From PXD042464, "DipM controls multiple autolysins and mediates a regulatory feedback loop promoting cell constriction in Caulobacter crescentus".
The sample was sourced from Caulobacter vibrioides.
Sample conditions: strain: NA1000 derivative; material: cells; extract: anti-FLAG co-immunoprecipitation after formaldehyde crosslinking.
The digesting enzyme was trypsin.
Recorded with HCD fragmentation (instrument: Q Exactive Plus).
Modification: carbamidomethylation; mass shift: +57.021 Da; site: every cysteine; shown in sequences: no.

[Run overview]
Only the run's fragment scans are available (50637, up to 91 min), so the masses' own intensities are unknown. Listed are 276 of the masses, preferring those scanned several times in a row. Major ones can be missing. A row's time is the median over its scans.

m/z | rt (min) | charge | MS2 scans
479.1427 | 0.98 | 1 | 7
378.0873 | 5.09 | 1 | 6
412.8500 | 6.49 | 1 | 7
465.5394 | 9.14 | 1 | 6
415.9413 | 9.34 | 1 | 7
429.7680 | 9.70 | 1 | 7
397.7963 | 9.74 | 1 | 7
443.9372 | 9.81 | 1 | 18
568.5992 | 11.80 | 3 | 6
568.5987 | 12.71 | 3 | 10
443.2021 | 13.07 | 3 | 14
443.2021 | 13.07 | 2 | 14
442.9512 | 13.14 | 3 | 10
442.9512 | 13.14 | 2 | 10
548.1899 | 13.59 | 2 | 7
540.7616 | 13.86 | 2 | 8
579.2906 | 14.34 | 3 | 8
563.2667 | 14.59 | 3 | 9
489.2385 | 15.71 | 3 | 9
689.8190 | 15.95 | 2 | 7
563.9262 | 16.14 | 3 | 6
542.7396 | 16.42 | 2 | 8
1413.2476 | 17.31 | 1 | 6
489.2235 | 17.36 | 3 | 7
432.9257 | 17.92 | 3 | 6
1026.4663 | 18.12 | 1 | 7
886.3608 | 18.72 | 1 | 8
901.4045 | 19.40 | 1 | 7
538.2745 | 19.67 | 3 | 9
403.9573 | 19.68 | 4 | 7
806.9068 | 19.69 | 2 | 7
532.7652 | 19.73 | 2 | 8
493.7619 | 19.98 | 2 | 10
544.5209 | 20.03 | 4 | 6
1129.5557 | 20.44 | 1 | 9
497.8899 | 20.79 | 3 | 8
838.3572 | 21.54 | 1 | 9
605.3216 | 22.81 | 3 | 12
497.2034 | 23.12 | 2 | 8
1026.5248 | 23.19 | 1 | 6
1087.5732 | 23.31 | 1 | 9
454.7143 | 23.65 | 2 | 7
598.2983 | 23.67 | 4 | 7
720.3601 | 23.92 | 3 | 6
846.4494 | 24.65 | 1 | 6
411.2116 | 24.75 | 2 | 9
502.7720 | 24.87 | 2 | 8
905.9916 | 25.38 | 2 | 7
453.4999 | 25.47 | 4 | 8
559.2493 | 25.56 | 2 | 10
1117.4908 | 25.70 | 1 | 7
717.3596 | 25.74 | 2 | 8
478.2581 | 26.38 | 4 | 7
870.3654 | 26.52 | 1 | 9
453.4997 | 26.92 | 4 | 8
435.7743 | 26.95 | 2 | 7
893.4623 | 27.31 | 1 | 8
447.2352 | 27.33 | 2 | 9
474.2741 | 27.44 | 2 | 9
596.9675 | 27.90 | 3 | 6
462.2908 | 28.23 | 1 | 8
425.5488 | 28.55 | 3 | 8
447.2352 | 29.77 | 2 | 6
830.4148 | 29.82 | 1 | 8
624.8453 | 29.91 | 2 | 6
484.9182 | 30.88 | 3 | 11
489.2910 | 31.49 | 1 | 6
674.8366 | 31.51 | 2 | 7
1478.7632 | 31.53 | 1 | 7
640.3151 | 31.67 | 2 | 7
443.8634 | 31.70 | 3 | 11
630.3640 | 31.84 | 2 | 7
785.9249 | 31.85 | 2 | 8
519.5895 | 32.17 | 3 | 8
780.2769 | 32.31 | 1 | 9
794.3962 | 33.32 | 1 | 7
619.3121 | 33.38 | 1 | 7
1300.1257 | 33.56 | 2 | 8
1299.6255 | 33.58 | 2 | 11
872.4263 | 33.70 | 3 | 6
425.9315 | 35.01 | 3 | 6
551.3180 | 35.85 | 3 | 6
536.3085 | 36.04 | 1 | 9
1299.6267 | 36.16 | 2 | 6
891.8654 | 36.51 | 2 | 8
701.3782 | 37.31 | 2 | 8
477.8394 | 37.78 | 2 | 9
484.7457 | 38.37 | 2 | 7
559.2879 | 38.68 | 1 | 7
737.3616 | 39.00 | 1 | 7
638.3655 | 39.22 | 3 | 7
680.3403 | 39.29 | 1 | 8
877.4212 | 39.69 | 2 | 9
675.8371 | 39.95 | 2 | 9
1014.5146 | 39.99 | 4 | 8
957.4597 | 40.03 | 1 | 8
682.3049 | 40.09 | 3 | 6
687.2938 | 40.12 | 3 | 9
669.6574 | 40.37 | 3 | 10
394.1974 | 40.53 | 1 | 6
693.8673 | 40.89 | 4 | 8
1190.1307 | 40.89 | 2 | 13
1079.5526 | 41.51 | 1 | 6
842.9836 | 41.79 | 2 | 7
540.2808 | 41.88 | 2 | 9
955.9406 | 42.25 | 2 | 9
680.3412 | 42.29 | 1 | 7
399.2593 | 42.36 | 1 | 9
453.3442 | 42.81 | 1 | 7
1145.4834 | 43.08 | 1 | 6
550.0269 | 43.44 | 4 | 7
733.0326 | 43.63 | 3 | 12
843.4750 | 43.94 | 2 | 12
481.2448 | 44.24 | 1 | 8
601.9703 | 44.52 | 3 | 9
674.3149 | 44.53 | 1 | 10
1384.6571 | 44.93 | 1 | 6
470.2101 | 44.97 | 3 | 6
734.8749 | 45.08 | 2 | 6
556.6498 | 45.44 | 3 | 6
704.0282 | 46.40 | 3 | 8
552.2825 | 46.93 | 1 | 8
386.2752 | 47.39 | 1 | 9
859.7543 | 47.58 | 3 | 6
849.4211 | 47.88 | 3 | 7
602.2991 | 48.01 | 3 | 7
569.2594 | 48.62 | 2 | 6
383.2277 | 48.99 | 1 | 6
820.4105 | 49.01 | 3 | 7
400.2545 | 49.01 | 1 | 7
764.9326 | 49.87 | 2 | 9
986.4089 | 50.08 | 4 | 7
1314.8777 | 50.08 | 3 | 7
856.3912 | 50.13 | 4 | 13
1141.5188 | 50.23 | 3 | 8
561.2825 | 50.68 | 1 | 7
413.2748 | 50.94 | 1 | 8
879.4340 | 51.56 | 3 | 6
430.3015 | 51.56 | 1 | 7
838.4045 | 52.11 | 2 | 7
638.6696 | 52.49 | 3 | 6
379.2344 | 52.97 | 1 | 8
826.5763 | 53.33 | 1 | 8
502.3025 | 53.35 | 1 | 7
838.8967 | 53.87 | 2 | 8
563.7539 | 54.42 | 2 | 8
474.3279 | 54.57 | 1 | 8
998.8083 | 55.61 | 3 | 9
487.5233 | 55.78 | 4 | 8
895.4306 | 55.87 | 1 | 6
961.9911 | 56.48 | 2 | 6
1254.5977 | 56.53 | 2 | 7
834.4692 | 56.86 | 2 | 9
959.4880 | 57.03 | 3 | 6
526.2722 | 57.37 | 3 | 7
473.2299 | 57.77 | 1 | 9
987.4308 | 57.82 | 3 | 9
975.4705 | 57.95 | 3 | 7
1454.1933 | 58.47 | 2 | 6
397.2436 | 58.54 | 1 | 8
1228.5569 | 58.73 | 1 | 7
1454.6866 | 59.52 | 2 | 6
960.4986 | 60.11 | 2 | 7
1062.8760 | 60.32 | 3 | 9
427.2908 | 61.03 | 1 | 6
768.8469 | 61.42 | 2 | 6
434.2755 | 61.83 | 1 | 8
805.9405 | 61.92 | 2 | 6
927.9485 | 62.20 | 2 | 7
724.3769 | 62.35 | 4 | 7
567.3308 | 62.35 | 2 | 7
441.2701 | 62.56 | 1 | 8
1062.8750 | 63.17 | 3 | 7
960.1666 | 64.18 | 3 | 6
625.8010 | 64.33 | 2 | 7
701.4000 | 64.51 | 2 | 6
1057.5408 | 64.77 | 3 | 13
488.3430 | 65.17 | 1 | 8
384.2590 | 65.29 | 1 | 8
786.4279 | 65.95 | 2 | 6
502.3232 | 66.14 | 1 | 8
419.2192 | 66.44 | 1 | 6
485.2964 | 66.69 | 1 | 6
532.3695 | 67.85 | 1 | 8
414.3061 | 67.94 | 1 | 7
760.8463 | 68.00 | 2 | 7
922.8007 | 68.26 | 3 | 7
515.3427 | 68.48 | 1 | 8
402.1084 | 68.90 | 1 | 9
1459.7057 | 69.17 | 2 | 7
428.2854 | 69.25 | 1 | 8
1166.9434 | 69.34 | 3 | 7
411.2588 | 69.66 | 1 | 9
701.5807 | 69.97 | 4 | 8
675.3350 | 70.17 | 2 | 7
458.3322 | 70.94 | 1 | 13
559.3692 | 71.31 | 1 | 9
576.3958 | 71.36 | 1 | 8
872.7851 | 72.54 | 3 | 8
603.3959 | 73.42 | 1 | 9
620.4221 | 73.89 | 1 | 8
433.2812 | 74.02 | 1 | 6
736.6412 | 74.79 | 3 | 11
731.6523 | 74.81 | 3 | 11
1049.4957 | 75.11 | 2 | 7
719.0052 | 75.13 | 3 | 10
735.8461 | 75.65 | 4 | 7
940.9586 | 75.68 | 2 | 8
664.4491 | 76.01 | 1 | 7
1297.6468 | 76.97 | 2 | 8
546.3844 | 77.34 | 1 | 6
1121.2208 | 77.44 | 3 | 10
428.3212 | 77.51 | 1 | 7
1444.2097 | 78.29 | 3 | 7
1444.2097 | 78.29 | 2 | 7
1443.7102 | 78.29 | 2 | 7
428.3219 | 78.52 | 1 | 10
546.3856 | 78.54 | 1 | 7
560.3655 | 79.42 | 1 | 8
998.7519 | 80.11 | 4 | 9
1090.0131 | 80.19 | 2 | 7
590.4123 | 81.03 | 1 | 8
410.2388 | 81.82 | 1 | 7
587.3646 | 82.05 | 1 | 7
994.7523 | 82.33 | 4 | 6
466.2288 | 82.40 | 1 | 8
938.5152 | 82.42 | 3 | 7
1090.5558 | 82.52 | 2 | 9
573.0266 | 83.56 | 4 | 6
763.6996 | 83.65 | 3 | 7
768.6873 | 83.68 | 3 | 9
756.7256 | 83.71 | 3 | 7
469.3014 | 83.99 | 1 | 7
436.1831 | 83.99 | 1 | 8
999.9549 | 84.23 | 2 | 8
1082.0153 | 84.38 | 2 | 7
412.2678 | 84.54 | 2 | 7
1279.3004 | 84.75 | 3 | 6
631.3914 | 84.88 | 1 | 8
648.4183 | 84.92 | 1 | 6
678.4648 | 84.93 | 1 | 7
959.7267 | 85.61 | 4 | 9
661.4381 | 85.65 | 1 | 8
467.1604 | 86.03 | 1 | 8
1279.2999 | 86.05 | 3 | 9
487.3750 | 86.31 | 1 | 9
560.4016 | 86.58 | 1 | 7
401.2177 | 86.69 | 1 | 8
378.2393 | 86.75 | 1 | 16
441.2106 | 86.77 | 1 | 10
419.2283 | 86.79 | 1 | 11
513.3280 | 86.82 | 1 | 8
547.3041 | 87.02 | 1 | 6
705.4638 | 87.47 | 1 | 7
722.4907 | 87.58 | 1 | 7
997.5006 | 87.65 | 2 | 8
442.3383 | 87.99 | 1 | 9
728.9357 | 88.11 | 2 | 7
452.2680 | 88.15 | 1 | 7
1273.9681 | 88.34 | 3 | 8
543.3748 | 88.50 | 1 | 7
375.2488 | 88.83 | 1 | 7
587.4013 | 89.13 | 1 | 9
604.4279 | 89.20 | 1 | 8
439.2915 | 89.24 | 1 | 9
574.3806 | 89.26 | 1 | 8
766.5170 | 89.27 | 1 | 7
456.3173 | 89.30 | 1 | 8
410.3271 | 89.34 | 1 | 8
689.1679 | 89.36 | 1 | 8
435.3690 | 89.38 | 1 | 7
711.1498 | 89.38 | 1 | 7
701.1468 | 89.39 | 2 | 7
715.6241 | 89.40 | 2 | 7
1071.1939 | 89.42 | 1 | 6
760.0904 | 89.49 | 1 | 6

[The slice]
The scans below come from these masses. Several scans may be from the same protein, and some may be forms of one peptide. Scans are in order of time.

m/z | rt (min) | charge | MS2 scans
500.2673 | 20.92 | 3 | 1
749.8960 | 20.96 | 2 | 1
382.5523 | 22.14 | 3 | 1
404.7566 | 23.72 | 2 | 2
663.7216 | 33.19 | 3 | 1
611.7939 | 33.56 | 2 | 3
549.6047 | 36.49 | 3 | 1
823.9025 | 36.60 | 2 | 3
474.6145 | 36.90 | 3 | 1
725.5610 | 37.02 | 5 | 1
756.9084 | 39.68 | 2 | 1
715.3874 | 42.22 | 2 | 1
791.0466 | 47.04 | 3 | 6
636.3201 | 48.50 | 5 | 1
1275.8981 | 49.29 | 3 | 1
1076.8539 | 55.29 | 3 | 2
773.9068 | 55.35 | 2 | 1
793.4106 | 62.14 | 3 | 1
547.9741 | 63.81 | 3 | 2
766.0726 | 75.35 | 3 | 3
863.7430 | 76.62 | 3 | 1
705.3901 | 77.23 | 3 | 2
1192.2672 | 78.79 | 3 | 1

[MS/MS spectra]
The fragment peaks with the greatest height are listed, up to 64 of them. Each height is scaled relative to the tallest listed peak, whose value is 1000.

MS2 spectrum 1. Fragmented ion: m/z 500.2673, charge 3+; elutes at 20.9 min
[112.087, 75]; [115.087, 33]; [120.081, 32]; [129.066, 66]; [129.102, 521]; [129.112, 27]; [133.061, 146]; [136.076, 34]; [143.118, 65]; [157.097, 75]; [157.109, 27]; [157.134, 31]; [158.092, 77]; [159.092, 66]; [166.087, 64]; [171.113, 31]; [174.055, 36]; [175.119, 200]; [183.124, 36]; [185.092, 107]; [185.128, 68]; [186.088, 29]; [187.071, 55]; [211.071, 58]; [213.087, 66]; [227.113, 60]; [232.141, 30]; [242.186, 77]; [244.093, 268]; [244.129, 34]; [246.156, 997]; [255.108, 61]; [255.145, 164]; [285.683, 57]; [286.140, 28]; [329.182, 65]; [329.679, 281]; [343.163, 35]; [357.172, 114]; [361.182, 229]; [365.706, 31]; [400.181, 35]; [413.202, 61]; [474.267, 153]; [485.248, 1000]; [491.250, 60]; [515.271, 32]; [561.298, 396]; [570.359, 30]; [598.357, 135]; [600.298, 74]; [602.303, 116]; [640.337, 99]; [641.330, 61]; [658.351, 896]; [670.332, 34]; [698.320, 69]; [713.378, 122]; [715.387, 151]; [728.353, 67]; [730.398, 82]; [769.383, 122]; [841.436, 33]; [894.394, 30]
Best candidate: LKDAGIDQPSIDAR
Conf.: 98%
Protein: Release factor glutamine methyltransferase (prmC, Q9A9T7)
Peak identities: 112.087 -> imm R-NH3 | 129.066 -> int(AG) | 129.112 -> imm R | 143.118 -> int(GI-CO) | 157.097 -> int(PS-CO) | 157.109 -> y1-H2O | 158.092 -> y1-NH3 | 171.113 -> int(GI) | 175.119 -> y1 | 185.092 -> int(PS) | 187.071 -> int(DA) | 242.186 -> b2 | 244.093 -> int(DQ) | 244.129 -> int(KD) | 246.156 -> y2 | 286.140 -> int(GID) | 329.679 -> y6++ | 361.182 -> y3 | 413.202 -> int(PSID) | 474.267 -> y4 | 561.298 -> y5 | 570.359 -> a6 | 598.357 -> b6 | 640.337 -> y6-H2O | 641.330 -> y6-NH3 | 658.351 -> y6 | 713.378 -> b7 | 769.383 -> y7-NH3 | 841.436 -> b8

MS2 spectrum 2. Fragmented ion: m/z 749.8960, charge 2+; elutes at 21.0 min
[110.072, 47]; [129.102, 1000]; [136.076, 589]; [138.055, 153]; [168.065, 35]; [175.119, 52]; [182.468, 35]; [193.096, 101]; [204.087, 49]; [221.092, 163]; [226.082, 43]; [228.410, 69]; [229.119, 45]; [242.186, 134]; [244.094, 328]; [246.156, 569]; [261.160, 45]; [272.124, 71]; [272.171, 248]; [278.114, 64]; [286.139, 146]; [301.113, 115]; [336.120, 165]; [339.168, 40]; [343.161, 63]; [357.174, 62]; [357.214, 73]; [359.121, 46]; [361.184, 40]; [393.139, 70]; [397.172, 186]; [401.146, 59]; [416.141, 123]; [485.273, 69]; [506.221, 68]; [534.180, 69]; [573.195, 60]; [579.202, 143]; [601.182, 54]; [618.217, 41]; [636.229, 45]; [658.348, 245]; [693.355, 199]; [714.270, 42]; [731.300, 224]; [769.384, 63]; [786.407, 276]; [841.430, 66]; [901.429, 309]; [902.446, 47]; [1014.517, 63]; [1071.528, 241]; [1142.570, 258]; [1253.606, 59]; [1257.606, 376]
The same neutral mass as scan 1, at another charge and at about the same time. Shared peaks include scan 1's b2, b8, y1, y2, y3 and y6.
Best candidate: LKDAGIDQPSIDAR
Conf.: 99%
Protein: Release factor glutamine methyltransferase (prmC, Q9A9T7)
Peak identities: 175.119 -> y1 | 242.186 -> b2 | 244.094 -> int(DAG) | 246.156 -> y2 | 286.139 -> int(GID) | 357.174 -> int(IDQ) | 357.214 -> b3 | 361.184 -> y3 | 485.273 -> b5 | 658.348 -> y6 | 693.355 -> y13++ | 769.384 -> y7-NH3 | 786.407 -> y7 | 841.430 -> b8 | 901.429 -> y8 | 1014.517 -> y9 | 1071.528 -> y10 | 1142.570 -> y11 | 1257.606 -> y12

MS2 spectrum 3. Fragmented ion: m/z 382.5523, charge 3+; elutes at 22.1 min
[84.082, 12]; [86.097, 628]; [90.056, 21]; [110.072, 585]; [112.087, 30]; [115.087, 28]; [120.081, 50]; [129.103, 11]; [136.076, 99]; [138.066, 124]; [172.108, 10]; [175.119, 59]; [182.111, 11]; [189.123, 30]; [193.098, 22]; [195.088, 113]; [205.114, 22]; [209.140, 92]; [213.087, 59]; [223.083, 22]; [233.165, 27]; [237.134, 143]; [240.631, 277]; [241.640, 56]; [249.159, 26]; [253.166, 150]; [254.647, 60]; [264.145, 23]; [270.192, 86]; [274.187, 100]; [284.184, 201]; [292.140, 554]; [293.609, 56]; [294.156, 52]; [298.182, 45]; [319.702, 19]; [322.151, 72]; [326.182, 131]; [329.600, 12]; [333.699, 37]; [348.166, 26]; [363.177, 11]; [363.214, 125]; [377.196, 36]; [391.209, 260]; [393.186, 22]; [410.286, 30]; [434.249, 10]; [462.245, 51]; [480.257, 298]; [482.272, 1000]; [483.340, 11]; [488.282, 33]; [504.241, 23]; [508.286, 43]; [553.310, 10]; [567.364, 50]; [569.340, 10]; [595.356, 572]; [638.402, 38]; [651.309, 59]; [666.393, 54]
Best candidate: LRPDLAPGHVA
Conf.: 99%
Protein: Peptidyl-prolyl cis-trans isomerase (CCNA_01655, A0A0H3C7Y1)
Peak identities: 86.097 -> imm L/I | 90.056 -> y1 | 110.072 -> imm H | 112.087 -> imm R-NH3 | 175.119 -> b3-H2O++ | 189.123 -> y2 | 195.088 -> int(GH) | 209.140 -> int(HV-CO) | 213.087 -> int(PD) | 237.134 -> int(HV) | 240.631 -> y5++ | 241.640 -> b4++ | 253.166 -> b2-NH3 | 270.192 -> b2 | 292.140 -> int(PGH) | 294.156 -> int(GHV) | 298.182 -> b5++ | 326.182 -> y3 | 333.699 -> b6++ | 363.177 -> int(APGH) | 391.209 -> int(PGHV) | 480.257 -> y5 | 482.272 -> b4 | 567.364 -> a5 | 595.356 -> b5 | 638.402 -> a6 | 666.393 -> b6

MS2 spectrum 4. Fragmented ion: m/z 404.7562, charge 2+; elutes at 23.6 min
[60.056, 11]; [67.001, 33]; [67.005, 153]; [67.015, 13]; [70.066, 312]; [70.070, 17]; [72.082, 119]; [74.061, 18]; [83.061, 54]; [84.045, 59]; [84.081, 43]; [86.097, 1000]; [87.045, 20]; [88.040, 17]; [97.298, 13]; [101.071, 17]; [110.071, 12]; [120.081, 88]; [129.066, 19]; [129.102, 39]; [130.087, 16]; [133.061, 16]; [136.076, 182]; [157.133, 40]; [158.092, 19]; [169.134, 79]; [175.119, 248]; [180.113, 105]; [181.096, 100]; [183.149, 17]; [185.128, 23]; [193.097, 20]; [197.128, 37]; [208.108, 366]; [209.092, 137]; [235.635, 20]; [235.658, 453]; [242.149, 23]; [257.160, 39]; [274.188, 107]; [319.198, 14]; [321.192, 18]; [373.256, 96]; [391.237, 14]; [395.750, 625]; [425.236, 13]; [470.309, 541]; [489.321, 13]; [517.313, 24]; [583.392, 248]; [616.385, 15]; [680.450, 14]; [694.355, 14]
Best candidate: QPLPVVR
Conf.: 99%
Protein: Fumarate hydratase class II (fumC, Q9A6I5)
Peak identities: 70.066 -> imm P | 72.082 -> imm V | 84.045 -> imm Q-NH3 | 86.097 -> imm L/I | 101.071 -> a1 | 158.092 -> y1-NH3 | 169.134 -> int(PV-CO) | 175.119 -> y1 | 197.128 -> int(PV) | 208.108 -> b2-H2O | 209.092 -> b2-NH3 | 235.658 -> y4++ | 257.160 -> y2-NH3 | 274.188 -> y2 | 321.192 -> b3-H2O | 373.256 -> y3 | 395.750 -> prec-H2O++ | 470.309 -> y4 | 517.313 -> b5-H2O | 583.392 -> y5 | 616.385 -> b6-H2O | 680.450 -> y6

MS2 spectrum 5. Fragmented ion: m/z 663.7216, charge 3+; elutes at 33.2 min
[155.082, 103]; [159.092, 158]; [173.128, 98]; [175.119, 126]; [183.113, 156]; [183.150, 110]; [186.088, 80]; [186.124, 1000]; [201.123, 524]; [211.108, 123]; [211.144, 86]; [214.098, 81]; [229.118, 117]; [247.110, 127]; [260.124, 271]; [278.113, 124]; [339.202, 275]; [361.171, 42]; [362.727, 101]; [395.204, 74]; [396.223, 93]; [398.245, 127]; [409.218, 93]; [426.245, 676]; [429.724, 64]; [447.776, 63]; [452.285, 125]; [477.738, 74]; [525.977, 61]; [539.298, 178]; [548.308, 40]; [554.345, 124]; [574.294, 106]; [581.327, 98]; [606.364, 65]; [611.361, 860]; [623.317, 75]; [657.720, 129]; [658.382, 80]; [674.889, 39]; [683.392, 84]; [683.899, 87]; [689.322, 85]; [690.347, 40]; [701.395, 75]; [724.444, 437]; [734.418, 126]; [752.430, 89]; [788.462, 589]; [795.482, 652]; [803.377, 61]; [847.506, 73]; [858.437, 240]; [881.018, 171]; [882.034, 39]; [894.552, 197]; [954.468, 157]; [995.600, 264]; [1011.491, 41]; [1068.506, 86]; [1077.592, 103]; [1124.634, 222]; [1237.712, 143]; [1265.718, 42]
Best candidate: EVGKPLQIETVAIGKPGPR
Conf.: 99%
Protein: NAD/mycothiol-dependent formaldehyde dehydrogenase (CCNA_03124, A0A0H3CBH0)
Peak identities: 155.082 -> int(PG) | 175.119 -> y1 | 183.150 -> int(PL-CO) | 186.124 -> int(GK) | 201.123 -> a2 | 211.108 -> b2-H2O | 211.144 -> int(PL) | 229.118 -> b2 | 339.202 -> int(PLQ) | 362.727 -> y7++ | 396.223 -> b4-H2O | 398.245 -> y8++ | 409.218 -> y4-NH3 | 426.245 -> y4 | 447.776 -> y9++ | 452.285 -> int(PLQI) | 539.298 -> b10-H2O++ | 548.308 -> b10++ | 554.345 -> y5 | 581.327 -> int(PLQIE) | 606.364 -> b6-H2O | 611.361 -> y6 | 657.720 -> prec-H2O+++ | 674.889 -> y13-NH3++ | 683.392 -> y13++ | 683.899 -> y13++ 13C | 724.444 -> y7 | 734.418 -> b7-H2O | 752.430 -> b7 | 788.462 -> y15++ | 795.482 -> y8 | 847.506 -> b8-H2O | 881.018 -> y17++ | 894.552 -> y9 | 995.600 -> y10 | 1077.592 -> b10-H2O | 1124.634 -> y11 | 1237.712 -> y12 | 1265.718 -> b12

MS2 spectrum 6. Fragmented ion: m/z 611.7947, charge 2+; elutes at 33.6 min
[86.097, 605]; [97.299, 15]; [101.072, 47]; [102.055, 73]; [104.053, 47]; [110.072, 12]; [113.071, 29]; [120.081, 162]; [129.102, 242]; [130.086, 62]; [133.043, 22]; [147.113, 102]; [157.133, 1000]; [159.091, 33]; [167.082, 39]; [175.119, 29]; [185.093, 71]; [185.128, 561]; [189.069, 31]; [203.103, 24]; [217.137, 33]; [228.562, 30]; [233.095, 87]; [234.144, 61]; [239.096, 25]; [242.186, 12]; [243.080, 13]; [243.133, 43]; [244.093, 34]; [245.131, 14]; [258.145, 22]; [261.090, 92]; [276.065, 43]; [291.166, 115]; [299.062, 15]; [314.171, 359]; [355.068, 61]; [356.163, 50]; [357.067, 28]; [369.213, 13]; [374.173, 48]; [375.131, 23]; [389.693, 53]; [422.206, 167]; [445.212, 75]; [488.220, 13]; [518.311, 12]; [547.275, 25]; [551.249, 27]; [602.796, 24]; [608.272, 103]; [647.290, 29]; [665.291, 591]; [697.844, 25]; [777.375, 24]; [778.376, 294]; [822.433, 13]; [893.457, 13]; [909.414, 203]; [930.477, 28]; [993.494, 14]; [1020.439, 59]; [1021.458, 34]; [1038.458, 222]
Best candidate: AIEMLGGEMGSK
Conf.: 99%
Protein: Fumarate hydratase class II (fumC, Q9A6I5)
Peak identities: 86.097 -> imm L/I | 102.055 -> imm E | 104.053 -> imm M | 129.102 -> y1-H2O | 130.086 -> y1-NH3 | 147.113 -> y1 | 157.133 -> a2 | 185.128 -> b2 | 189.069 -> int(MG) | 217.137 -> int(ML-CO) | 233.095 -> int(EM-CO) | 234.144 -> y2 | 243.080 -> int(EM-H2O) | 243.133 -> int(IE) | 244.093 -> int(GGE) | 245.131 -> int(ML) | 261.090 -> int(EM) | 291.166 -> y3 | 314.171 -> b3 | 356.163 -> int(IEM-H2O) | 374.173 -> int(IEM) | 375.131 -> int(GGEM) | 389.693 -> y8++ | 422.206 -> y4 | 445.212 -> b4 | 551.249 -> y5 | 608.272 -> y6 | 665.291 -> y7 | 778.376 -> y8 | 909.414 -> y9 | 1020.439 -> y10-H2O | 1038.458 -> y10

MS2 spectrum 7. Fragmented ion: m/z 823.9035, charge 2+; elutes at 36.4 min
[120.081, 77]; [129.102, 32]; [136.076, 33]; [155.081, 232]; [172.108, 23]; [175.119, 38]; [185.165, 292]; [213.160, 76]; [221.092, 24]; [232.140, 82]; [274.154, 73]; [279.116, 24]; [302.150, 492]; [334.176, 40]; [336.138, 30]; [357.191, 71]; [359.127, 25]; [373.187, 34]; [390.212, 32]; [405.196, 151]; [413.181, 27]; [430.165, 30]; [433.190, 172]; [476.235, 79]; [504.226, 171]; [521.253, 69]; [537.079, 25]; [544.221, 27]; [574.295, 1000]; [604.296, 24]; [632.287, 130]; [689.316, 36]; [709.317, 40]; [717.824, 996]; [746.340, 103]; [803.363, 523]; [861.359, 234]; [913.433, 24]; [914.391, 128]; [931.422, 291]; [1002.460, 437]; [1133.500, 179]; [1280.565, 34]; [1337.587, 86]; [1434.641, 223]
Best candidate: VIPGFMAQGGDPSGTGR
Conf.: 99%
Protein: Peptidyl-prolyl cis-trans isomerase (CCNA_01655, A0A0H3C7Y1)
Peak identities: 120.081 -> imm F | 155.081 -> int(PG) | 175.119 -> y1 | 185.165 -> a2 | 213.160 -> b2 | 232.140 -> y2 | 279.116 -> int(FM) | 302.150 -> int(PGF) | 336.138 -> int(GFM) | 373.187 -> y4-NH3 | 390.212 -> y4 | 433.190 -> int(PGFM) | 504.226 -> int(PGFMA) | 574.295 -> y6 | 632.287 -> int(PGFMAQ) | 689.316 -> y7 | 709.317 -> y15-NH3++ | 717.824 -> y15++ | 746.340 -> y8 | 803.363 -> y9 | 914.391 -> y10-NH3 | 931.422 -> y10 | 1002.460 -> y11 | 1133.500 -> y12 | 1280.565 -> y13 | 1337.587 -> y14 | 1434.641 -> y15

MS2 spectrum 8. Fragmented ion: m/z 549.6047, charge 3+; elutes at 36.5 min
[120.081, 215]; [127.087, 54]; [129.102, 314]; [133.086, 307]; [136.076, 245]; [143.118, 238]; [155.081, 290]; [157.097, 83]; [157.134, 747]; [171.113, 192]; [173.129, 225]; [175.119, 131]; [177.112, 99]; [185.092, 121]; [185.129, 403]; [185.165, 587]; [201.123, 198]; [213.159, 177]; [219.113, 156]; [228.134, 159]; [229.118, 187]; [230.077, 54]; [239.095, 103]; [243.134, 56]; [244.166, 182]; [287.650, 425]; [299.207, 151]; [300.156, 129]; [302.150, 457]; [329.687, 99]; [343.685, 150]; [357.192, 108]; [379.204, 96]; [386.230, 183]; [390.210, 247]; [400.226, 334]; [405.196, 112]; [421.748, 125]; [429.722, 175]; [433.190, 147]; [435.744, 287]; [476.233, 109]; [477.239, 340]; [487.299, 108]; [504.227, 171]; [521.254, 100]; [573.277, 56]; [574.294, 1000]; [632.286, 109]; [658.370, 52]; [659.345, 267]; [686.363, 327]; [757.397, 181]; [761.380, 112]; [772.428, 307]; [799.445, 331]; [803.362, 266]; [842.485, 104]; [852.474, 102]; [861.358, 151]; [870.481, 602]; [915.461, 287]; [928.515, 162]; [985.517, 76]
Same neutral mass as scan 7, in a different charge state and at about the same time. Recurring here: scan 7's b2, y1, y4, y6 and y9.
Best candidate: VIPGFMAQGGDPSGTGR
Conf.: 90%
Protein: Peptidyl-prolyl cis-trans isomerase (CCNA_01655, A0A0H3C7Y1)
Peak identities: 120.081 -> imm F | 175.119 -> y1 | 185.165 -> a2 | 213.159 -> b2 | 230.077 -> int(GGD) | 287.650 -> y6++ | 302.150 -> int(PGF) | 390.210 -> y4 | 433.190 -> int(PGFM) | 477.239 -> y5 | 504.227 -> int(PGFMA) | 574.294 -> y6 | 632.286 -> int(PGFMAQ) | 803.362 -> y9

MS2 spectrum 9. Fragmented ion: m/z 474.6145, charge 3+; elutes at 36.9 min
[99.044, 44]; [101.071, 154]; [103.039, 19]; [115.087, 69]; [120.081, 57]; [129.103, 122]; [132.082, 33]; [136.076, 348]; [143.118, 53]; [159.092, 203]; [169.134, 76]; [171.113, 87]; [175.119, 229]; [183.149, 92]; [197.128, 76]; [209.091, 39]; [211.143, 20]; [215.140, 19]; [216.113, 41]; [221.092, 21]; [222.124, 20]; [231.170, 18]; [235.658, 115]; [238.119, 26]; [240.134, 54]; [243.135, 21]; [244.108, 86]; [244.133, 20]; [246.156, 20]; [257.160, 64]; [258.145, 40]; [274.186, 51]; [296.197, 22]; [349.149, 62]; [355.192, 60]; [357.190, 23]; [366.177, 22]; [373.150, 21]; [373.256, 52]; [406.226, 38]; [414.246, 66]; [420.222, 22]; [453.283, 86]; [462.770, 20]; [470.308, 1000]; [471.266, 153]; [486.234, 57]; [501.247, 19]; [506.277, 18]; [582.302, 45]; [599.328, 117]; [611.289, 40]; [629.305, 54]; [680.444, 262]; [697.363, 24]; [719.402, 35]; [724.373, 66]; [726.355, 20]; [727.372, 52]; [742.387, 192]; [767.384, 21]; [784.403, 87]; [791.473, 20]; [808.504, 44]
Relative to scan 4, the neutral mass is about 613.32 Da heavier. Shared peaks include that scan's y1, y2, y3, y4, y4++ and y6.
Best candidate: IGWEKQPLPVVR
Conf.: 99%
Protein: Fumarate hydratase class II (fumC, Q9A6I5)
Peak identities: 101.071 -> imm Q | 143.118 -> a2 | 159.092 -> imm W | 169.134 -> int(PV-CO) | 171.113 -> b2 | 175.119 -> y1 | 183.149 -> int(PL-CO) | 197.128 -> int(PV) | 211.143 -> int(PL) | 216.113 -> int(GW-CO) | 235.658 -> y4++ | 240.134 -> int(EK-H2O) | 244.108 -> int(GW) | 257.160 -> y2-NH3 | 258.145 -> int(EK) | 274.186 -> y2 | 296.197 -> int(PVV) | 357.190 -> b3 | 373.150 -> int(GWE) | 373.256 -> y3 | 420.222 -> b7++ | 453.283 -> y4-NH3 | 470.308 -> y4 | 486.234 -> b4 | 501.247 -> int(GWEK) | 680.444 -> y6 | 724.373 -> b6-H2O | 742.387 -> b6 | 791.473 -> y7-NH3 | 808.504 -> y7

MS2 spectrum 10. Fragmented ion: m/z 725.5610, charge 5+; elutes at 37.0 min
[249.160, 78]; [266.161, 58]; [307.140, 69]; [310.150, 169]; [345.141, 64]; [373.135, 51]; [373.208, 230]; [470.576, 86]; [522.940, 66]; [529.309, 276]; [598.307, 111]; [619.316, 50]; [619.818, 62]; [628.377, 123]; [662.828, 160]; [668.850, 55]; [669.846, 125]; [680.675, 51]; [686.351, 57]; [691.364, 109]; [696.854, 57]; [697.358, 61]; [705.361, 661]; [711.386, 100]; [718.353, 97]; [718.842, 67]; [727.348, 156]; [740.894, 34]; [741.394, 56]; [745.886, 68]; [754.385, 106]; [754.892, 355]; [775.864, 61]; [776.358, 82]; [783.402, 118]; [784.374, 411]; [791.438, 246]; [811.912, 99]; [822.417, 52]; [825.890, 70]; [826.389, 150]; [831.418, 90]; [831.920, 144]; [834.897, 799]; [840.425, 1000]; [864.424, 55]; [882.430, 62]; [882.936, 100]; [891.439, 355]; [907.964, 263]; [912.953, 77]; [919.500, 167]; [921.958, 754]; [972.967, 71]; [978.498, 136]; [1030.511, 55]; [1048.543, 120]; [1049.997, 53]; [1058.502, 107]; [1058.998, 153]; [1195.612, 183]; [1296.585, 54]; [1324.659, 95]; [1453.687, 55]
Best candidate: TAHKNGTTLREEAVGGGYLTNEEFEQYVRPEK
Conf.: 99%
Protein: Fumarate hydratase class II (fumC, Q9A6I5)
Peak identities: 266.161 -> int(HK) | 310.150 -> b3 | 345.141 -> int(TNE) | 373.135 -> int(NEE) | 373.208 -> y3 | 470.576 -> b13+++ | 529.309 -> y4 | 598.307 -> y9++ | 628.377 -> y5 | 662.828 -> y10++ | 669.846 -> b12++ | 686.351 -> b20+++ | 696.854 -> b13-NH3++ | 697.358 -> b13-NH3++ 13C | 705.361 -> b13++ | 718.353 -> y11-H2O++ | 718.842 -> y11-NH3++ | 727.348 -> y11++ | 745.886 -> b14-H2O++ | 754.892 -> b14++ | 775.864 -> y12-NH3++ | 783.402 -> b15++ | 784.374 -> y12++ | 791.438 -> y6 | 811.912 -> b16++ | 825.890 -> y13-H2O++ | 826.389 -> y13-NH3++ | 831.418 -> b17-H2O++ | 831.920 -> b17-NH3++ | 834.897 -> y13++ | 840.425 -> b17++ | 882.430 -> y14-H2O++ | 882.936 -> y14-H2O++ 13C | 891.439 -> y14++ | 912.953 -> b18-H2O++ | 919.500 -> y7 | 921.958 -> b18++ | 972.967 -> y15++ | 978.498 -> b19++ | 1048.543 -> y8 | 1049.997 -> y18-NH3++ | 1058.502 -> y18++ | 1058.998 -> y18++ 13C | 1195.612 -> y9 | 1324.659 -> y10 | 1453.687 -> y11

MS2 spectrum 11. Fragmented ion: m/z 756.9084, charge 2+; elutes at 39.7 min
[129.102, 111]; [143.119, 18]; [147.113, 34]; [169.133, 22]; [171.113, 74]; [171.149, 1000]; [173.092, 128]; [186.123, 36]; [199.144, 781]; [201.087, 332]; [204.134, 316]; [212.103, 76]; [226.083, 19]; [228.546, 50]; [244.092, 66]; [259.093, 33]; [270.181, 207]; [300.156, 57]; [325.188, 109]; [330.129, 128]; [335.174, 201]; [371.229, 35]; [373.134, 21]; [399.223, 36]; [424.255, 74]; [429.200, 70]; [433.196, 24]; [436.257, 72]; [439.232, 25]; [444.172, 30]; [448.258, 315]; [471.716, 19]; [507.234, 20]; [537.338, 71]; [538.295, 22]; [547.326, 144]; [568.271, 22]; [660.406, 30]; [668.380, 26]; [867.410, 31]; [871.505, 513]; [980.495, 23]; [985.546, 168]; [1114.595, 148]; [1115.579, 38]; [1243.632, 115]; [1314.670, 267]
Best candidate: VVAEENPNLVLMGK
Conf.: 99%
Protein: Electron transfer flavoprotein subunit beta (CCNA_00764, A0A0H3C4K0)
Peak identities: 129.102 -> y1-H2O | 143.119 -> int(VA-CO) | 147.113 -> y1 | 171.113 -> int(VA) | 171.149 -> a2 | 173.092 -> int(AE-CO) | 186.123 -> y2-H2O | 199.144 -> b2 | 201.087 -> int(AE) | 204.134 -> y2 | 212.103 -> int(NP) | 226.083 -> int(EN-H2O) | 244.092 -> int(EN) | 259.093 -> int(EE) | 270.181 -> b3 | 300.156 -> int(VAE) | 325.188 -> int(PNL) | 330.129 -> int(AEE) | 335.174 -> y3 | 371.229 -> a4 | 373.134 -> int(EEN) | 399.223 -> b4 | 424.255 -> int(PNLV) | 429.200 -> int(VAEE) | 436.257 -> y8++ | 439.232 -> int(NPNL) | 444.172 -> int(AEEN) | 448.258 -> y4 | 537.338 -> int(PNLVL) | 547.326 -> y5 | 660.406 -> y6 | 668.380 -> int(PNLVLM) | 871.505 -> y8 | 985.546 -> y9 | 1114.595 -> y10 | 1243.632 -> y11 | 1314.670 -> y12

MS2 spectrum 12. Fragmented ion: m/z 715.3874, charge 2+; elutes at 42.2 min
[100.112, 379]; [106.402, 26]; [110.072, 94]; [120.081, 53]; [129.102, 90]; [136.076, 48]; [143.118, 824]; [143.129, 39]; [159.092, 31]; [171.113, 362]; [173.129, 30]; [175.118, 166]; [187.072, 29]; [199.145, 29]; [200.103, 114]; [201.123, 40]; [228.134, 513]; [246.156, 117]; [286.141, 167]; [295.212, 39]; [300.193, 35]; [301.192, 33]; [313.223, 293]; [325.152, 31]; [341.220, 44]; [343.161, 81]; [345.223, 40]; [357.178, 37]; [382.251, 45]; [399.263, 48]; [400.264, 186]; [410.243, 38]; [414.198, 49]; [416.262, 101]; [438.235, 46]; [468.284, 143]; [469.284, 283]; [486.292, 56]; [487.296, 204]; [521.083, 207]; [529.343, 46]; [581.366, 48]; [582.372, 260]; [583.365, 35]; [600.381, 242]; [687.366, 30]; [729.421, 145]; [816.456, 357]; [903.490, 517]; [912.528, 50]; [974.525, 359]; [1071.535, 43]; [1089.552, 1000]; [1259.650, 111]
Best candidate: GLGIDASSEALAVAR
Conf.: 99%
Protein: Release factor glutamine methyltransferase (prmC, Q9A9T7)
Peak identities: 143.118 -> a2 | 171.113 -> b2 | 175.118 -> y1 | 187.072 -> int(DA) | 228.134 -> b3 | 246.156 -> y2 | 286.141 -> int(GID) | 313.223 -> a4 | 341.220 -> b4 | 345.223 -> y3 | 357.178 -> int(GIDA) | 416.262 -> y4 | 438.235 -> b5-H2O | 529.343 -> y5 | 600.381 -> y6 | 729.421 -> y7 | 816.456 -> y8 | 903.490 -> y9 | 974.525 -> y10 | 1071.535 -> y11-H2O | 1089.552 -> y11 | 1259.650 -> y13

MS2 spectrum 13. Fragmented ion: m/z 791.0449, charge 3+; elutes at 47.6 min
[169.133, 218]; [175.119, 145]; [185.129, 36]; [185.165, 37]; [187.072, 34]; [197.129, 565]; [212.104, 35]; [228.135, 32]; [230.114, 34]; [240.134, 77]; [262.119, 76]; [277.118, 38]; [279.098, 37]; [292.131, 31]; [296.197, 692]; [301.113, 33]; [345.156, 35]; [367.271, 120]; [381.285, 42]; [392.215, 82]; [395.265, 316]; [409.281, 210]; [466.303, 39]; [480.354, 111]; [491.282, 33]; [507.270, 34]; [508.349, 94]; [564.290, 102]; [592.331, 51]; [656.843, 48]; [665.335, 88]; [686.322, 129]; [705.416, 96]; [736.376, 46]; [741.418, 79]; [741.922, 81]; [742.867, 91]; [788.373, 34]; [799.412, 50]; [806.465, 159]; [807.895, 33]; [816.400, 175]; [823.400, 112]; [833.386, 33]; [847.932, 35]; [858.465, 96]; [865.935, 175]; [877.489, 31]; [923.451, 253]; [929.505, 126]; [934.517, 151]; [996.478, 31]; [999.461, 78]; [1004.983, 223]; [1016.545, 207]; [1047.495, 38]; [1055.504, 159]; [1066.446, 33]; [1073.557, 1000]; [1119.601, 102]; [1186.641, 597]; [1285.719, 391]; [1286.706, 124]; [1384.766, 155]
Best candidate: GGFTYDVFGDRNDKLYGSFGR
Conf.: 99%
Protein: OAR protein (CCNA_00974, A0A0H3C6X0)
Peak identities: 175.119 -> y1 | 262.119 -> b3 | 345.156 -> b4-H2O | 656.843 -> y11++ | 686.322 -> y6 | 742.867 -> y13++ | 799.412 -> y7 | 807.895 -> y14-NH3++ | 816.400 -> y14++ | 865.935 -> y15++ | 923.451 -> y16++ | 1004.983 -> y17++ | 1055.504 -> y18++
Further peaks fit a co-eluting peptide: VPVVLGSANEVEVIR (2+, m/z 790.96): 197.129 -> b2 | 296.197 -> b3 | 395.265 -> b4 | 508.349 -> b5 | 858.465 -> y7 | 929.505 -> y8 | 1016.545 -> y9 | 1073.557 -> y10 | 1186.641 -> y11 | 1285.719 -> y12

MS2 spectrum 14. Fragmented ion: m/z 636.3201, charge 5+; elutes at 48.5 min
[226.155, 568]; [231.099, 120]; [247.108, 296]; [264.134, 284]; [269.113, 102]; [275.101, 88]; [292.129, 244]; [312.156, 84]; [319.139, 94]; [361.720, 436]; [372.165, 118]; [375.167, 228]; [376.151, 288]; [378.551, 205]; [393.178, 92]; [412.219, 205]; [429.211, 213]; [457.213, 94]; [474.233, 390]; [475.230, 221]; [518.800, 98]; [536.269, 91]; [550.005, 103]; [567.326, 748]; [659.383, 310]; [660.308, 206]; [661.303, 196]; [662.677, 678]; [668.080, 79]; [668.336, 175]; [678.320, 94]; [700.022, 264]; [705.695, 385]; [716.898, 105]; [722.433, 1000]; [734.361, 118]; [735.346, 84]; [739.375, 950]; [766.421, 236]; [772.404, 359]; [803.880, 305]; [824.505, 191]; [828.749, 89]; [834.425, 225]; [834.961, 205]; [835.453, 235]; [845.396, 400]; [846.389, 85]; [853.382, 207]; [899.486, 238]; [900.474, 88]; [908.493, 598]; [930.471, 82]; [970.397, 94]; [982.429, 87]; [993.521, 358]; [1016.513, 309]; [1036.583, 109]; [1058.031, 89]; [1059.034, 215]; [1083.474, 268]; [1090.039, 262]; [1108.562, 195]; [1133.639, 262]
Best candidate: QYTVWGQVTEGMEHVDALPKGEPPRAPGK
Conf.: 99%
Protein: Peptidyl-prolyl cis-trans isomerase (CCNA_01655, A0A0H3C7Y1)
Peak identities: 226.155 -> int(PK) | 231.099 -> int(TE) | 264.134 -> a2 | 275.101 -> b2-NH3 | 292.129 -> b2 | 361.720 -> y7++ | 372.165 -> int(WGQ) | 375.167 -> b3-H2O | 376.151 -> b3-NH3 | 378.551 -> y11+++ | 393.178 -> b3 | 412.219 -> int(PKGE) | 474.233 -> b4-H2O | 518.800 -> y10++ | 567.326 -> y11++ | 659.383 -> y13++ | 660.308 -> b5-H2O | 661.303 -> b5-NH3 | 662.677 -> y19+++ | 678.320 -> b5 | 705.695 -> y20+++ | 716.898 -> y14++ | 722.433 -> y7 | 735.346 -> b6 | 739.375 -> y21+++ | 766.421 -> y15++ | 772.404 -> y22+++ | 834.961 -> y16++ | 845.396 -> b7-H2O | 846.389 -> b7-NH3 | 899.486 -> y17++ | 908.493 -> y9 | 993.521 -> y19++ | 1036.583 -> y10 | 1058.031 -> y20++ | 1108.562 -> y21++ | 1133.639 -> y11

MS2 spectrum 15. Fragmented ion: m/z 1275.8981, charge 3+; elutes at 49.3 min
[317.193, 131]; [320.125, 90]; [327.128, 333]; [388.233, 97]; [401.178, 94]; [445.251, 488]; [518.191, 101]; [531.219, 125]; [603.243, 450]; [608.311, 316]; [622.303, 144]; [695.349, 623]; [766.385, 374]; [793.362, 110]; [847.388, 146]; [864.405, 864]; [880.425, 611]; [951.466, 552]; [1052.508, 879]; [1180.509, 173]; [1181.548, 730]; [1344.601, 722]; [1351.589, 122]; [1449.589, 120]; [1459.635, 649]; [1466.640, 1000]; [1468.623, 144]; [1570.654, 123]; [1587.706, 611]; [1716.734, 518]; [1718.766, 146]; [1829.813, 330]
Best candidate: KYGCIGNAPENFDPNDGFLEQDYETANASYGAAAR
Conf.: 99%
Protein: OAR protein (CCNA_00974, A0A0H3C6X0)
Peak identities: 317.193 -> y3 | 320.125 -> int(DGF) | 327.128 -> int(DPN) | 388.233 -> y4 | 445.251 -> y5 | 531.219 -> int(PNDGF) | 603.243 -> int(PENFD) | 608.311 -> y6 | 622.303 -> b5 | 695.349 -> y7 | 766.385 -> y8 | 793.362 -> b7 | 847.388 -> b8-NH3 | 864.405 -> b8 | 880.425 -> y9 | 951.466 -> y10 | 1052.508 -> y11 | 1180.509 -> y22++ | 1181.548 -> y12 | 1344.601 -> y13 | 1351.589 -> b12 | 1449.589 -> b13-NH3 | 1459.635 -> y14 | 1466.640 -> b13 | 1570.654 -> y15-NH3 | 1587.706 -> y15 | 1716.734 -> y16 | 1829.813 -> y17

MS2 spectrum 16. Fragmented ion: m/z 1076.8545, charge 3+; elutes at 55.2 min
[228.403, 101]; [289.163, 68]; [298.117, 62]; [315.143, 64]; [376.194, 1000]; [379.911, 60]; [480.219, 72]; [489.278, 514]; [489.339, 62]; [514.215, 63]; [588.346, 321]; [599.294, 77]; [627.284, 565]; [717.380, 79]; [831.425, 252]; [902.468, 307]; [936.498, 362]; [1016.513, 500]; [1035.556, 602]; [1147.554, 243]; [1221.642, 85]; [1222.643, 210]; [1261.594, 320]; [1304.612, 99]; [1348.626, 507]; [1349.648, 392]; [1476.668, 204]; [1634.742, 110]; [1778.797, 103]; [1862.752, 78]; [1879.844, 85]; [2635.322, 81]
Best candidate: LNDHFPLVVWQTGSGTQSNMNANEVISNR
Conf.: 99%
Protein: Fumarate hydratase class II (fumC, Q9A6I5)
Peak identities: 289.163 -> y2 | 315.143 -> int(WQ) | 376.194 -> y3 | 480.219 -> b4 | 489.278 -> y4 | 588.346 -> y5 | 599.294 -> a5 | 627.284 -> b5 | 717.380 -> y6 | 831.425 -> y7 | 902.468 -> y8 | 936.498 -> b8 | 1016.513 -> y9 | 1035.556 -> b9 | 1147.554 -> y10 | 1221.642 -> b10 | 1261.594 -> y11 | 1348.626 -> y12 | 1476.668 -> y13 | 1634.742 -> y15 | 1778.797 -> y17 | 1879.844 -> y18

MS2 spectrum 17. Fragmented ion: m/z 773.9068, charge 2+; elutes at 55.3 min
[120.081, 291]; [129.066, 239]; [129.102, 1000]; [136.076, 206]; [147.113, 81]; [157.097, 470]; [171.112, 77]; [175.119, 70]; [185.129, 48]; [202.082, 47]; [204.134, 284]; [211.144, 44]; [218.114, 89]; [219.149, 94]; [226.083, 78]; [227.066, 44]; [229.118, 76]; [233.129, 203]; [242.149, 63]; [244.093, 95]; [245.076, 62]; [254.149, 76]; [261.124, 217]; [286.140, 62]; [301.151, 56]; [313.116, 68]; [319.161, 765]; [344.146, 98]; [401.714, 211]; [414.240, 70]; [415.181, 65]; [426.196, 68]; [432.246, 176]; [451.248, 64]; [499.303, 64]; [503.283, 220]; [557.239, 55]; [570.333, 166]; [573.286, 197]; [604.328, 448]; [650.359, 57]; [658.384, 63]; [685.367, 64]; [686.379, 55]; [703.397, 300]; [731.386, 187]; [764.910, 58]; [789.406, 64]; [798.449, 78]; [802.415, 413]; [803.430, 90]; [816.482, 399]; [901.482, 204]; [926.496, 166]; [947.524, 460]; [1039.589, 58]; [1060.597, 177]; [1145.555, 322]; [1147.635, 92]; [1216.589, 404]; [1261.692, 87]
Best candidate: GVENSLMLVTALN(+0.98)GK
Conf.: 90%
Protein: Fumarate hydratase class II (fumC, Q9A6I5)
Peak identities: 129.102 -> a2 | 147.113 -> y1 | 157.097 -> b2 | 185.129 -> int(AL) | 202.082 -> int(NS) | 204.134 -> y2 | 226.083 -> int(EN-H2O) | 229.118 -> int(VE) | 244.093 -> int(EN) | 286.140 -> b3 | 301.151 -> y3-H2O | 319.161 -> y3 | 432.246 -> y4 | 503.283 -> y5 | 604.328 -> y6 | 686.379 -> y7-NH3 | 703.397 -> y7 | 764.910 -> prec-H2O++ | 816.482 -> y8 | 947.524 -> y9 | 1060.597 -> y10 | 1147.635 -> y11 | 1261.692 -> y12

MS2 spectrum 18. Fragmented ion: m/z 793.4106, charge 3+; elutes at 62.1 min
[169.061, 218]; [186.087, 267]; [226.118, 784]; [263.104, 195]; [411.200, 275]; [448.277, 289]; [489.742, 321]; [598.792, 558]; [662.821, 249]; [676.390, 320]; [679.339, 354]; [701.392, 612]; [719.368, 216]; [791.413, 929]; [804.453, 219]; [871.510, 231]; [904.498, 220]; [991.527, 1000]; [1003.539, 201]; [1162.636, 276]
Best candidate: ANPQLDFAGTTTGLSIDVETLSK
Conf.: 90%
Protein: OAR protein (CCNA_00974, A0A0H3C6X0)
Peak identities: 169.061 -> b2-NH3 | 186.087 -> b2 | 226.118 -> int(PQ) | 263.104 -> int(DF) | 411.200 -> b4 | 448.277 -> y4 | 676.390 -> y6 | 791.413 -> y7 | 904.498 -> y8 | 991.527 -> y9

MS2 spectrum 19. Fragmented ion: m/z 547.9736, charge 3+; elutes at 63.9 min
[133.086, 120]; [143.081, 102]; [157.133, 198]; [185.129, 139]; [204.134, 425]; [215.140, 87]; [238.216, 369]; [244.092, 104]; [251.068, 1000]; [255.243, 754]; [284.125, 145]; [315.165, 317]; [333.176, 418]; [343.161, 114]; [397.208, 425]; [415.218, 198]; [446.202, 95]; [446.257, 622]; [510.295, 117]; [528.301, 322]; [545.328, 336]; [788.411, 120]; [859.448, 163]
Best candidate: IAETIIAAANEVIEGK
Conf.: 99%
Protein: Fumarate hydratase class II (fumC, Q9A6I5)
Peak identities: 143.081 -> int(AA) | 157.133 -> a2 | 185.129 -> b2 | 204.134 -> y2 | 215.140 -> int(TI) | 244.092 -> int(NE) | 315.165 -> y3-H2O | 333.176 -> y3 | 343.161 -> int(NEV) | 397.208 -> b4-H2O | 415.218 -> b4 | 446.257 -> y4 | 510.295 -> b5-H2O | 528.301 -> b5 | 545.328 -> y5 | 788.411 -> y7 | 859.448 -> y8

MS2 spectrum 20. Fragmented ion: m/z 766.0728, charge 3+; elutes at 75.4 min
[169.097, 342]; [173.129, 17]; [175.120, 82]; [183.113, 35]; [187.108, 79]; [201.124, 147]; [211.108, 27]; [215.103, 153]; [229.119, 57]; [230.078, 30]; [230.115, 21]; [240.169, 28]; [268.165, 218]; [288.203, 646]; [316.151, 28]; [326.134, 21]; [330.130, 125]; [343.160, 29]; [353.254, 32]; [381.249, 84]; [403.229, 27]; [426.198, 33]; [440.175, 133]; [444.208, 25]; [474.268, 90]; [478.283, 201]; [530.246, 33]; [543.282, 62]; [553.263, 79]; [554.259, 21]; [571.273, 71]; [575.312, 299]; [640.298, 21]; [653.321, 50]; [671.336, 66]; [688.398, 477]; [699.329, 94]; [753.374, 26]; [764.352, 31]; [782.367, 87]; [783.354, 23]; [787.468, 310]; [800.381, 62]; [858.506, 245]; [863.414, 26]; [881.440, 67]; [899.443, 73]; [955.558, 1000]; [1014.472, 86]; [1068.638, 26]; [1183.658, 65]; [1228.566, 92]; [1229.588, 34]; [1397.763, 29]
Best candidate: EVDGGLQTVDVDLPAVITADLR
Conf.: 99%
Protein: Electron transfer flavoprotein subunit beta (CCNA_00764, A0A0H3C4K0)
Peak identities: 169.097 -> int(PA) | 175.120 -> y1 | 187.108 -> int(VD-CO) | 201.124 -> a2 | 211.108 -> b2-H2O | 215.103 -> int(VD) | 229.119 -> b2 | 230.078 -> int(DGG) | 230.115 -> int(QT) | 268.165 -> int(PAV) | 288.203 -> y2 | 316.151 -> a3 | 326.134 -> b3-H2O | 330.130 -> int(DVD) | 343.160 -> int(DGGL) | 381.249 -> int(LPAV) | 403.229 -> y3 | 440.175 -> b5-H2O | 444.208 -> int(QTVD) | 474.268 -> y4 | 478.283 -> y9++ | 553.263 -> b6-H2O | 571.273 -> b6 | 575.312 -> y5 | 671.336 -> a7 | 688.398 -> y6 | 699.329 -> b7 | 782.367 -> b8-H2O | 783.354 -> b8-NH3 | 787.468 -> y7 | 800.381 -> b8 | 858.506 -> y8 | 881.440 -> b9-H2O | 899.443 -> b9 | 955.558 -> y9 | 1014.472 -> b10 | 1068.638 -> y10 | 1183.658 -> y11 | 1228.566 -> b12 | 1397.763 -> y13

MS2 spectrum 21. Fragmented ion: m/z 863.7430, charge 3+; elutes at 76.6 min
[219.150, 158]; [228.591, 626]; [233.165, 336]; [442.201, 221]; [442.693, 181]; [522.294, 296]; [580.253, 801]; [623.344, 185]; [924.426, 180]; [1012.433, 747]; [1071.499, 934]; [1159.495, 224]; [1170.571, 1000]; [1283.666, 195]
Best candidate: TPNPDSANSQFFIVFDDATFLDK
Conf.: 90%
Protein: Peptidyl-prolyl cis-trans isomerase (CCNA_01655, A0A0H3C7Y1)
Peak identities: 522.294 -> y4 | 623.344 -> y5 | 924.426 -> y8 | 1012.433 -> b10 | 1071.499 -> y9 | 1159.495 -> b11 | 1170.571 -> y10 | 1283.666 -> y11

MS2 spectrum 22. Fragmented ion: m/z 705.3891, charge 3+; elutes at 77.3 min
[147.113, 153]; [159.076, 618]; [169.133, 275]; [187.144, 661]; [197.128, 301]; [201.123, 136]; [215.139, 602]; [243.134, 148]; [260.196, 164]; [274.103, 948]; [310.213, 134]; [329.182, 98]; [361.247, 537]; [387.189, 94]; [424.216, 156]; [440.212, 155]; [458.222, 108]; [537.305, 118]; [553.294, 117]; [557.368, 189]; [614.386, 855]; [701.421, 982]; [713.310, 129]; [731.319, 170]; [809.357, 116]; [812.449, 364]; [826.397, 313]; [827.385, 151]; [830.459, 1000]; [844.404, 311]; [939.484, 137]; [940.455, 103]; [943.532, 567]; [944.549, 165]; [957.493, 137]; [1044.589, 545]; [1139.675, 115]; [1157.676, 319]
Best candidate: SADLENTLILTLESGPVTIK
Conf.: 99%
Protein: Peptidyl-prolyl cis-trans isomerase (CCNA_01655, A0A0H3C7Y1)
Peak identities: 147.113 -> y1 | 159.076 -> b2 | 169.133 -> int(PV-CO) | 187.144 -> int(TL-CO) | 197.128 -> int(PV) | 201.123 -> int(VT) | 215.139 -> int(TL) | 243.134 -> int(LE) | 260.196 -> y2 | 274.103 -> b3 | 329.182 -> int(NTL) | 361.247 -> y3 | 387.189 -> b4 | 458.222 -> int(LENT) | 557.368 -> y5 | 614.386 -> y6 | 701.421 -> y7 | 713.310 -> b7-H2O | 731.319 -> b7 | 812.449 -> y8-H2O | 826.397 -> b8-H2O | 827.385 -> b8-NH3 | 830.459 -> y8 | 844.404 -> b8 | 939.484 -> b9-H2O | 940.455 -> b9-NH3 | 943.532 -> y9 | 957.493 -> b9 | 1044.589 -> y10 | 1139.675 -> y11-H2O | 1157.676 -> y11

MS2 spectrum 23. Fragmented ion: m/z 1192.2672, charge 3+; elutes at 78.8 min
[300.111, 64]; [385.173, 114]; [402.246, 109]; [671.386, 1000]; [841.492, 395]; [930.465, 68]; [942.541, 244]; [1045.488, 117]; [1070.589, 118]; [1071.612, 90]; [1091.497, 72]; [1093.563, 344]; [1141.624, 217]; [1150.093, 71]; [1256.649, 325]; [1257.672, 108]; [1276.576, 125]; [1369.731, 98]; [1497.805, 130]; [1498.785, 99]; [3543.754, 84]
Best candidate: AASPATDISEFWLPAGGGTTFGALDAQTGLPTAGLGR
Conf.: 90%
Protein: OAR protein (CCNA_00974, A0A0H3C6X0)
Peak identities: 385.173 -> int(PATD) | 402.246 -> y4 | 671.386 -> y7 | 841.492 -> y9 | 942.541 -> y10 | 1070.589 -> y11 | 1093.563 -> y24++ | 1141.624 -> y12 | 1150.093 -> y25++ | 1256.649 -> y13 | 1276.576 -> b12 | 1369.731 -> y14 | 1497.805 -> y16

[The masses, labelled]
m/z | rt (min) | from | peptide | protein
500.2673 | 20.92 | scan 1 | LKDAGIDQPSIDAR | prmC
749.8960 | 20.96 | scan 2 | LKDAGIDQPSIDAR | prmC
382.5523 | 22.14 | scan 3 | LRPDLAPGHVA | Peptidyl-prolyl cis-trans isomerase (A0A0H3C7Y1)
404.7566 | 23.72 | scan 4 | QPLPVVR | fumC
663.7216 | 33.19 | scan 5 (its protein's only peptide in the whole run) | EVGKPLQIETVAIGKPGPR | NAD/mycothiol-dependent formaldehyde dehydrogenase (A0A0H3CBH0) (rests on one peptide)
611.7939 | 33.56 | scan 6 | AIEMLGGEMGSK | fumC
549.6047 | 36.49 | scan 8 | VIPGFMAQGGDPSGTGR | Peptidyl-prolyl cis-trans isomerase (A0A0H3C7Y1)
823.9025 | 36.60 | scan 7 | VIPGFMAQGGDPSGTGR | Peptidyl-prolyl cis-trans isomerase (A0A0H3C7Y1)
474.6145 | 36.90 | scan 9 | IGWEKQPLPVVR | fumC
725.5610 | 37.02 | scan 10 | TAHKNGTTLREEAVGGGYLTNEEFEQYVRPEK | fumC
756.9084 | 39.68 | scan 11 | VVAEENPNLVLMGK | Electron transfer flavoprotein subunit beta (A0A0H3C4K0)
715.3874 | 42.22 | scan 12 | GLGIDASSEALAVAR | prmC
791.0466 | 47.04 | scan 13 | GGFTYDVFGDRNDKLYGSFGR | OAR protein (A0A0H3C6X0)
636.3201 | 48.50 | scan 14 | QYTVWGQVTEGMEHVDALPKGEPPRAPGK | Peptidyl-prolyl cis-trans isomerase (A0A0H3C7Y1)
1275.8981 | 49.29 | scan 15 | KYGCIGNAPENFDPNDGFLEQDYETANASYGAAAR | OAR protein (A0A0H3C6X0)
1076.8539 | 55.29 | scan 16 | LNDHFPLVVWQTGSGTQSNMNANEVISNR | fumC
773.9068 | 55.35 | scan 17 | GVENSLMLVTALN(+0.98)GK | fumC
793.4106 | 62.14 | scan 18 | ANPQLDFAGTTTGLSIDVETLSK | OAR protein (A0A0H3C6X0)
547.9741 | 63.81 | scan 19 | IAETIIAAANEVIEGK | fumC
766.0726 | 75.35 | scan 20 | EVDGGLQTVDVDLPAVITADLR | Electron transfer flavoprotein subunit beta (A0A0H3C4K0)
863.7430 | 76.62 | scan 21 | TPNPDSANSQFFIVFDDATFLDK | Peptidyl-prolyl cis-trans isomerase (A0A0H3C7Y1)
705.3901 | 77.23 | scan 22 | SADLENTLILTLESGPVTIK | Peptidyl-prolyl cis-trans isomerase (A0A0H3C7Y1)
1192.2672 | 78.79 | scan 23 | AASPATDISEFWLPAGGGTTFGALDAQTGLPTAGLGR | OAR protein (A0A0H3C6X0)

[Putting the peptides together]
- Scans 1, 2 and 12: 2 peptides of Release factor glutamine methyltransferase (prmC, Q9A9T7). These scans cover residues 16-29 and 141-155 of its 289 residues.
- Scans 3, 7, 8, 14, 21 and 22: 5 peptides of Peptidyl-prolyl cis-trans isomerase (CCNA_01655, A0A0H3C7Y1). These scans cover residues 2-32, 51-67 and 94-145 of its 155 residues.
- Scans 4, 6, 9, 10, 16, 17 and 19: 7 peptides of Fumarate hydratase class II (fumC, Q9A6I5). These scans cover residues 35-46, 69-125, 401-415 and 427-458 of its 463 residues.
- Scans 11 and 20: 2 peptides of Electron transfer flavoprotein subunit beta (CCNA_00764, A0A0H3C4K0). These scans cover residues 104-117 and 158-179 of its 248 residues.
- Scans 13, 15, 18 and 23: 4 peptides of OAR protein (CCNA_00974, A0A0H3C6X0). These scans cover residues 146-168, 598-618, 631-667 and 921-955 of its 1055 residues.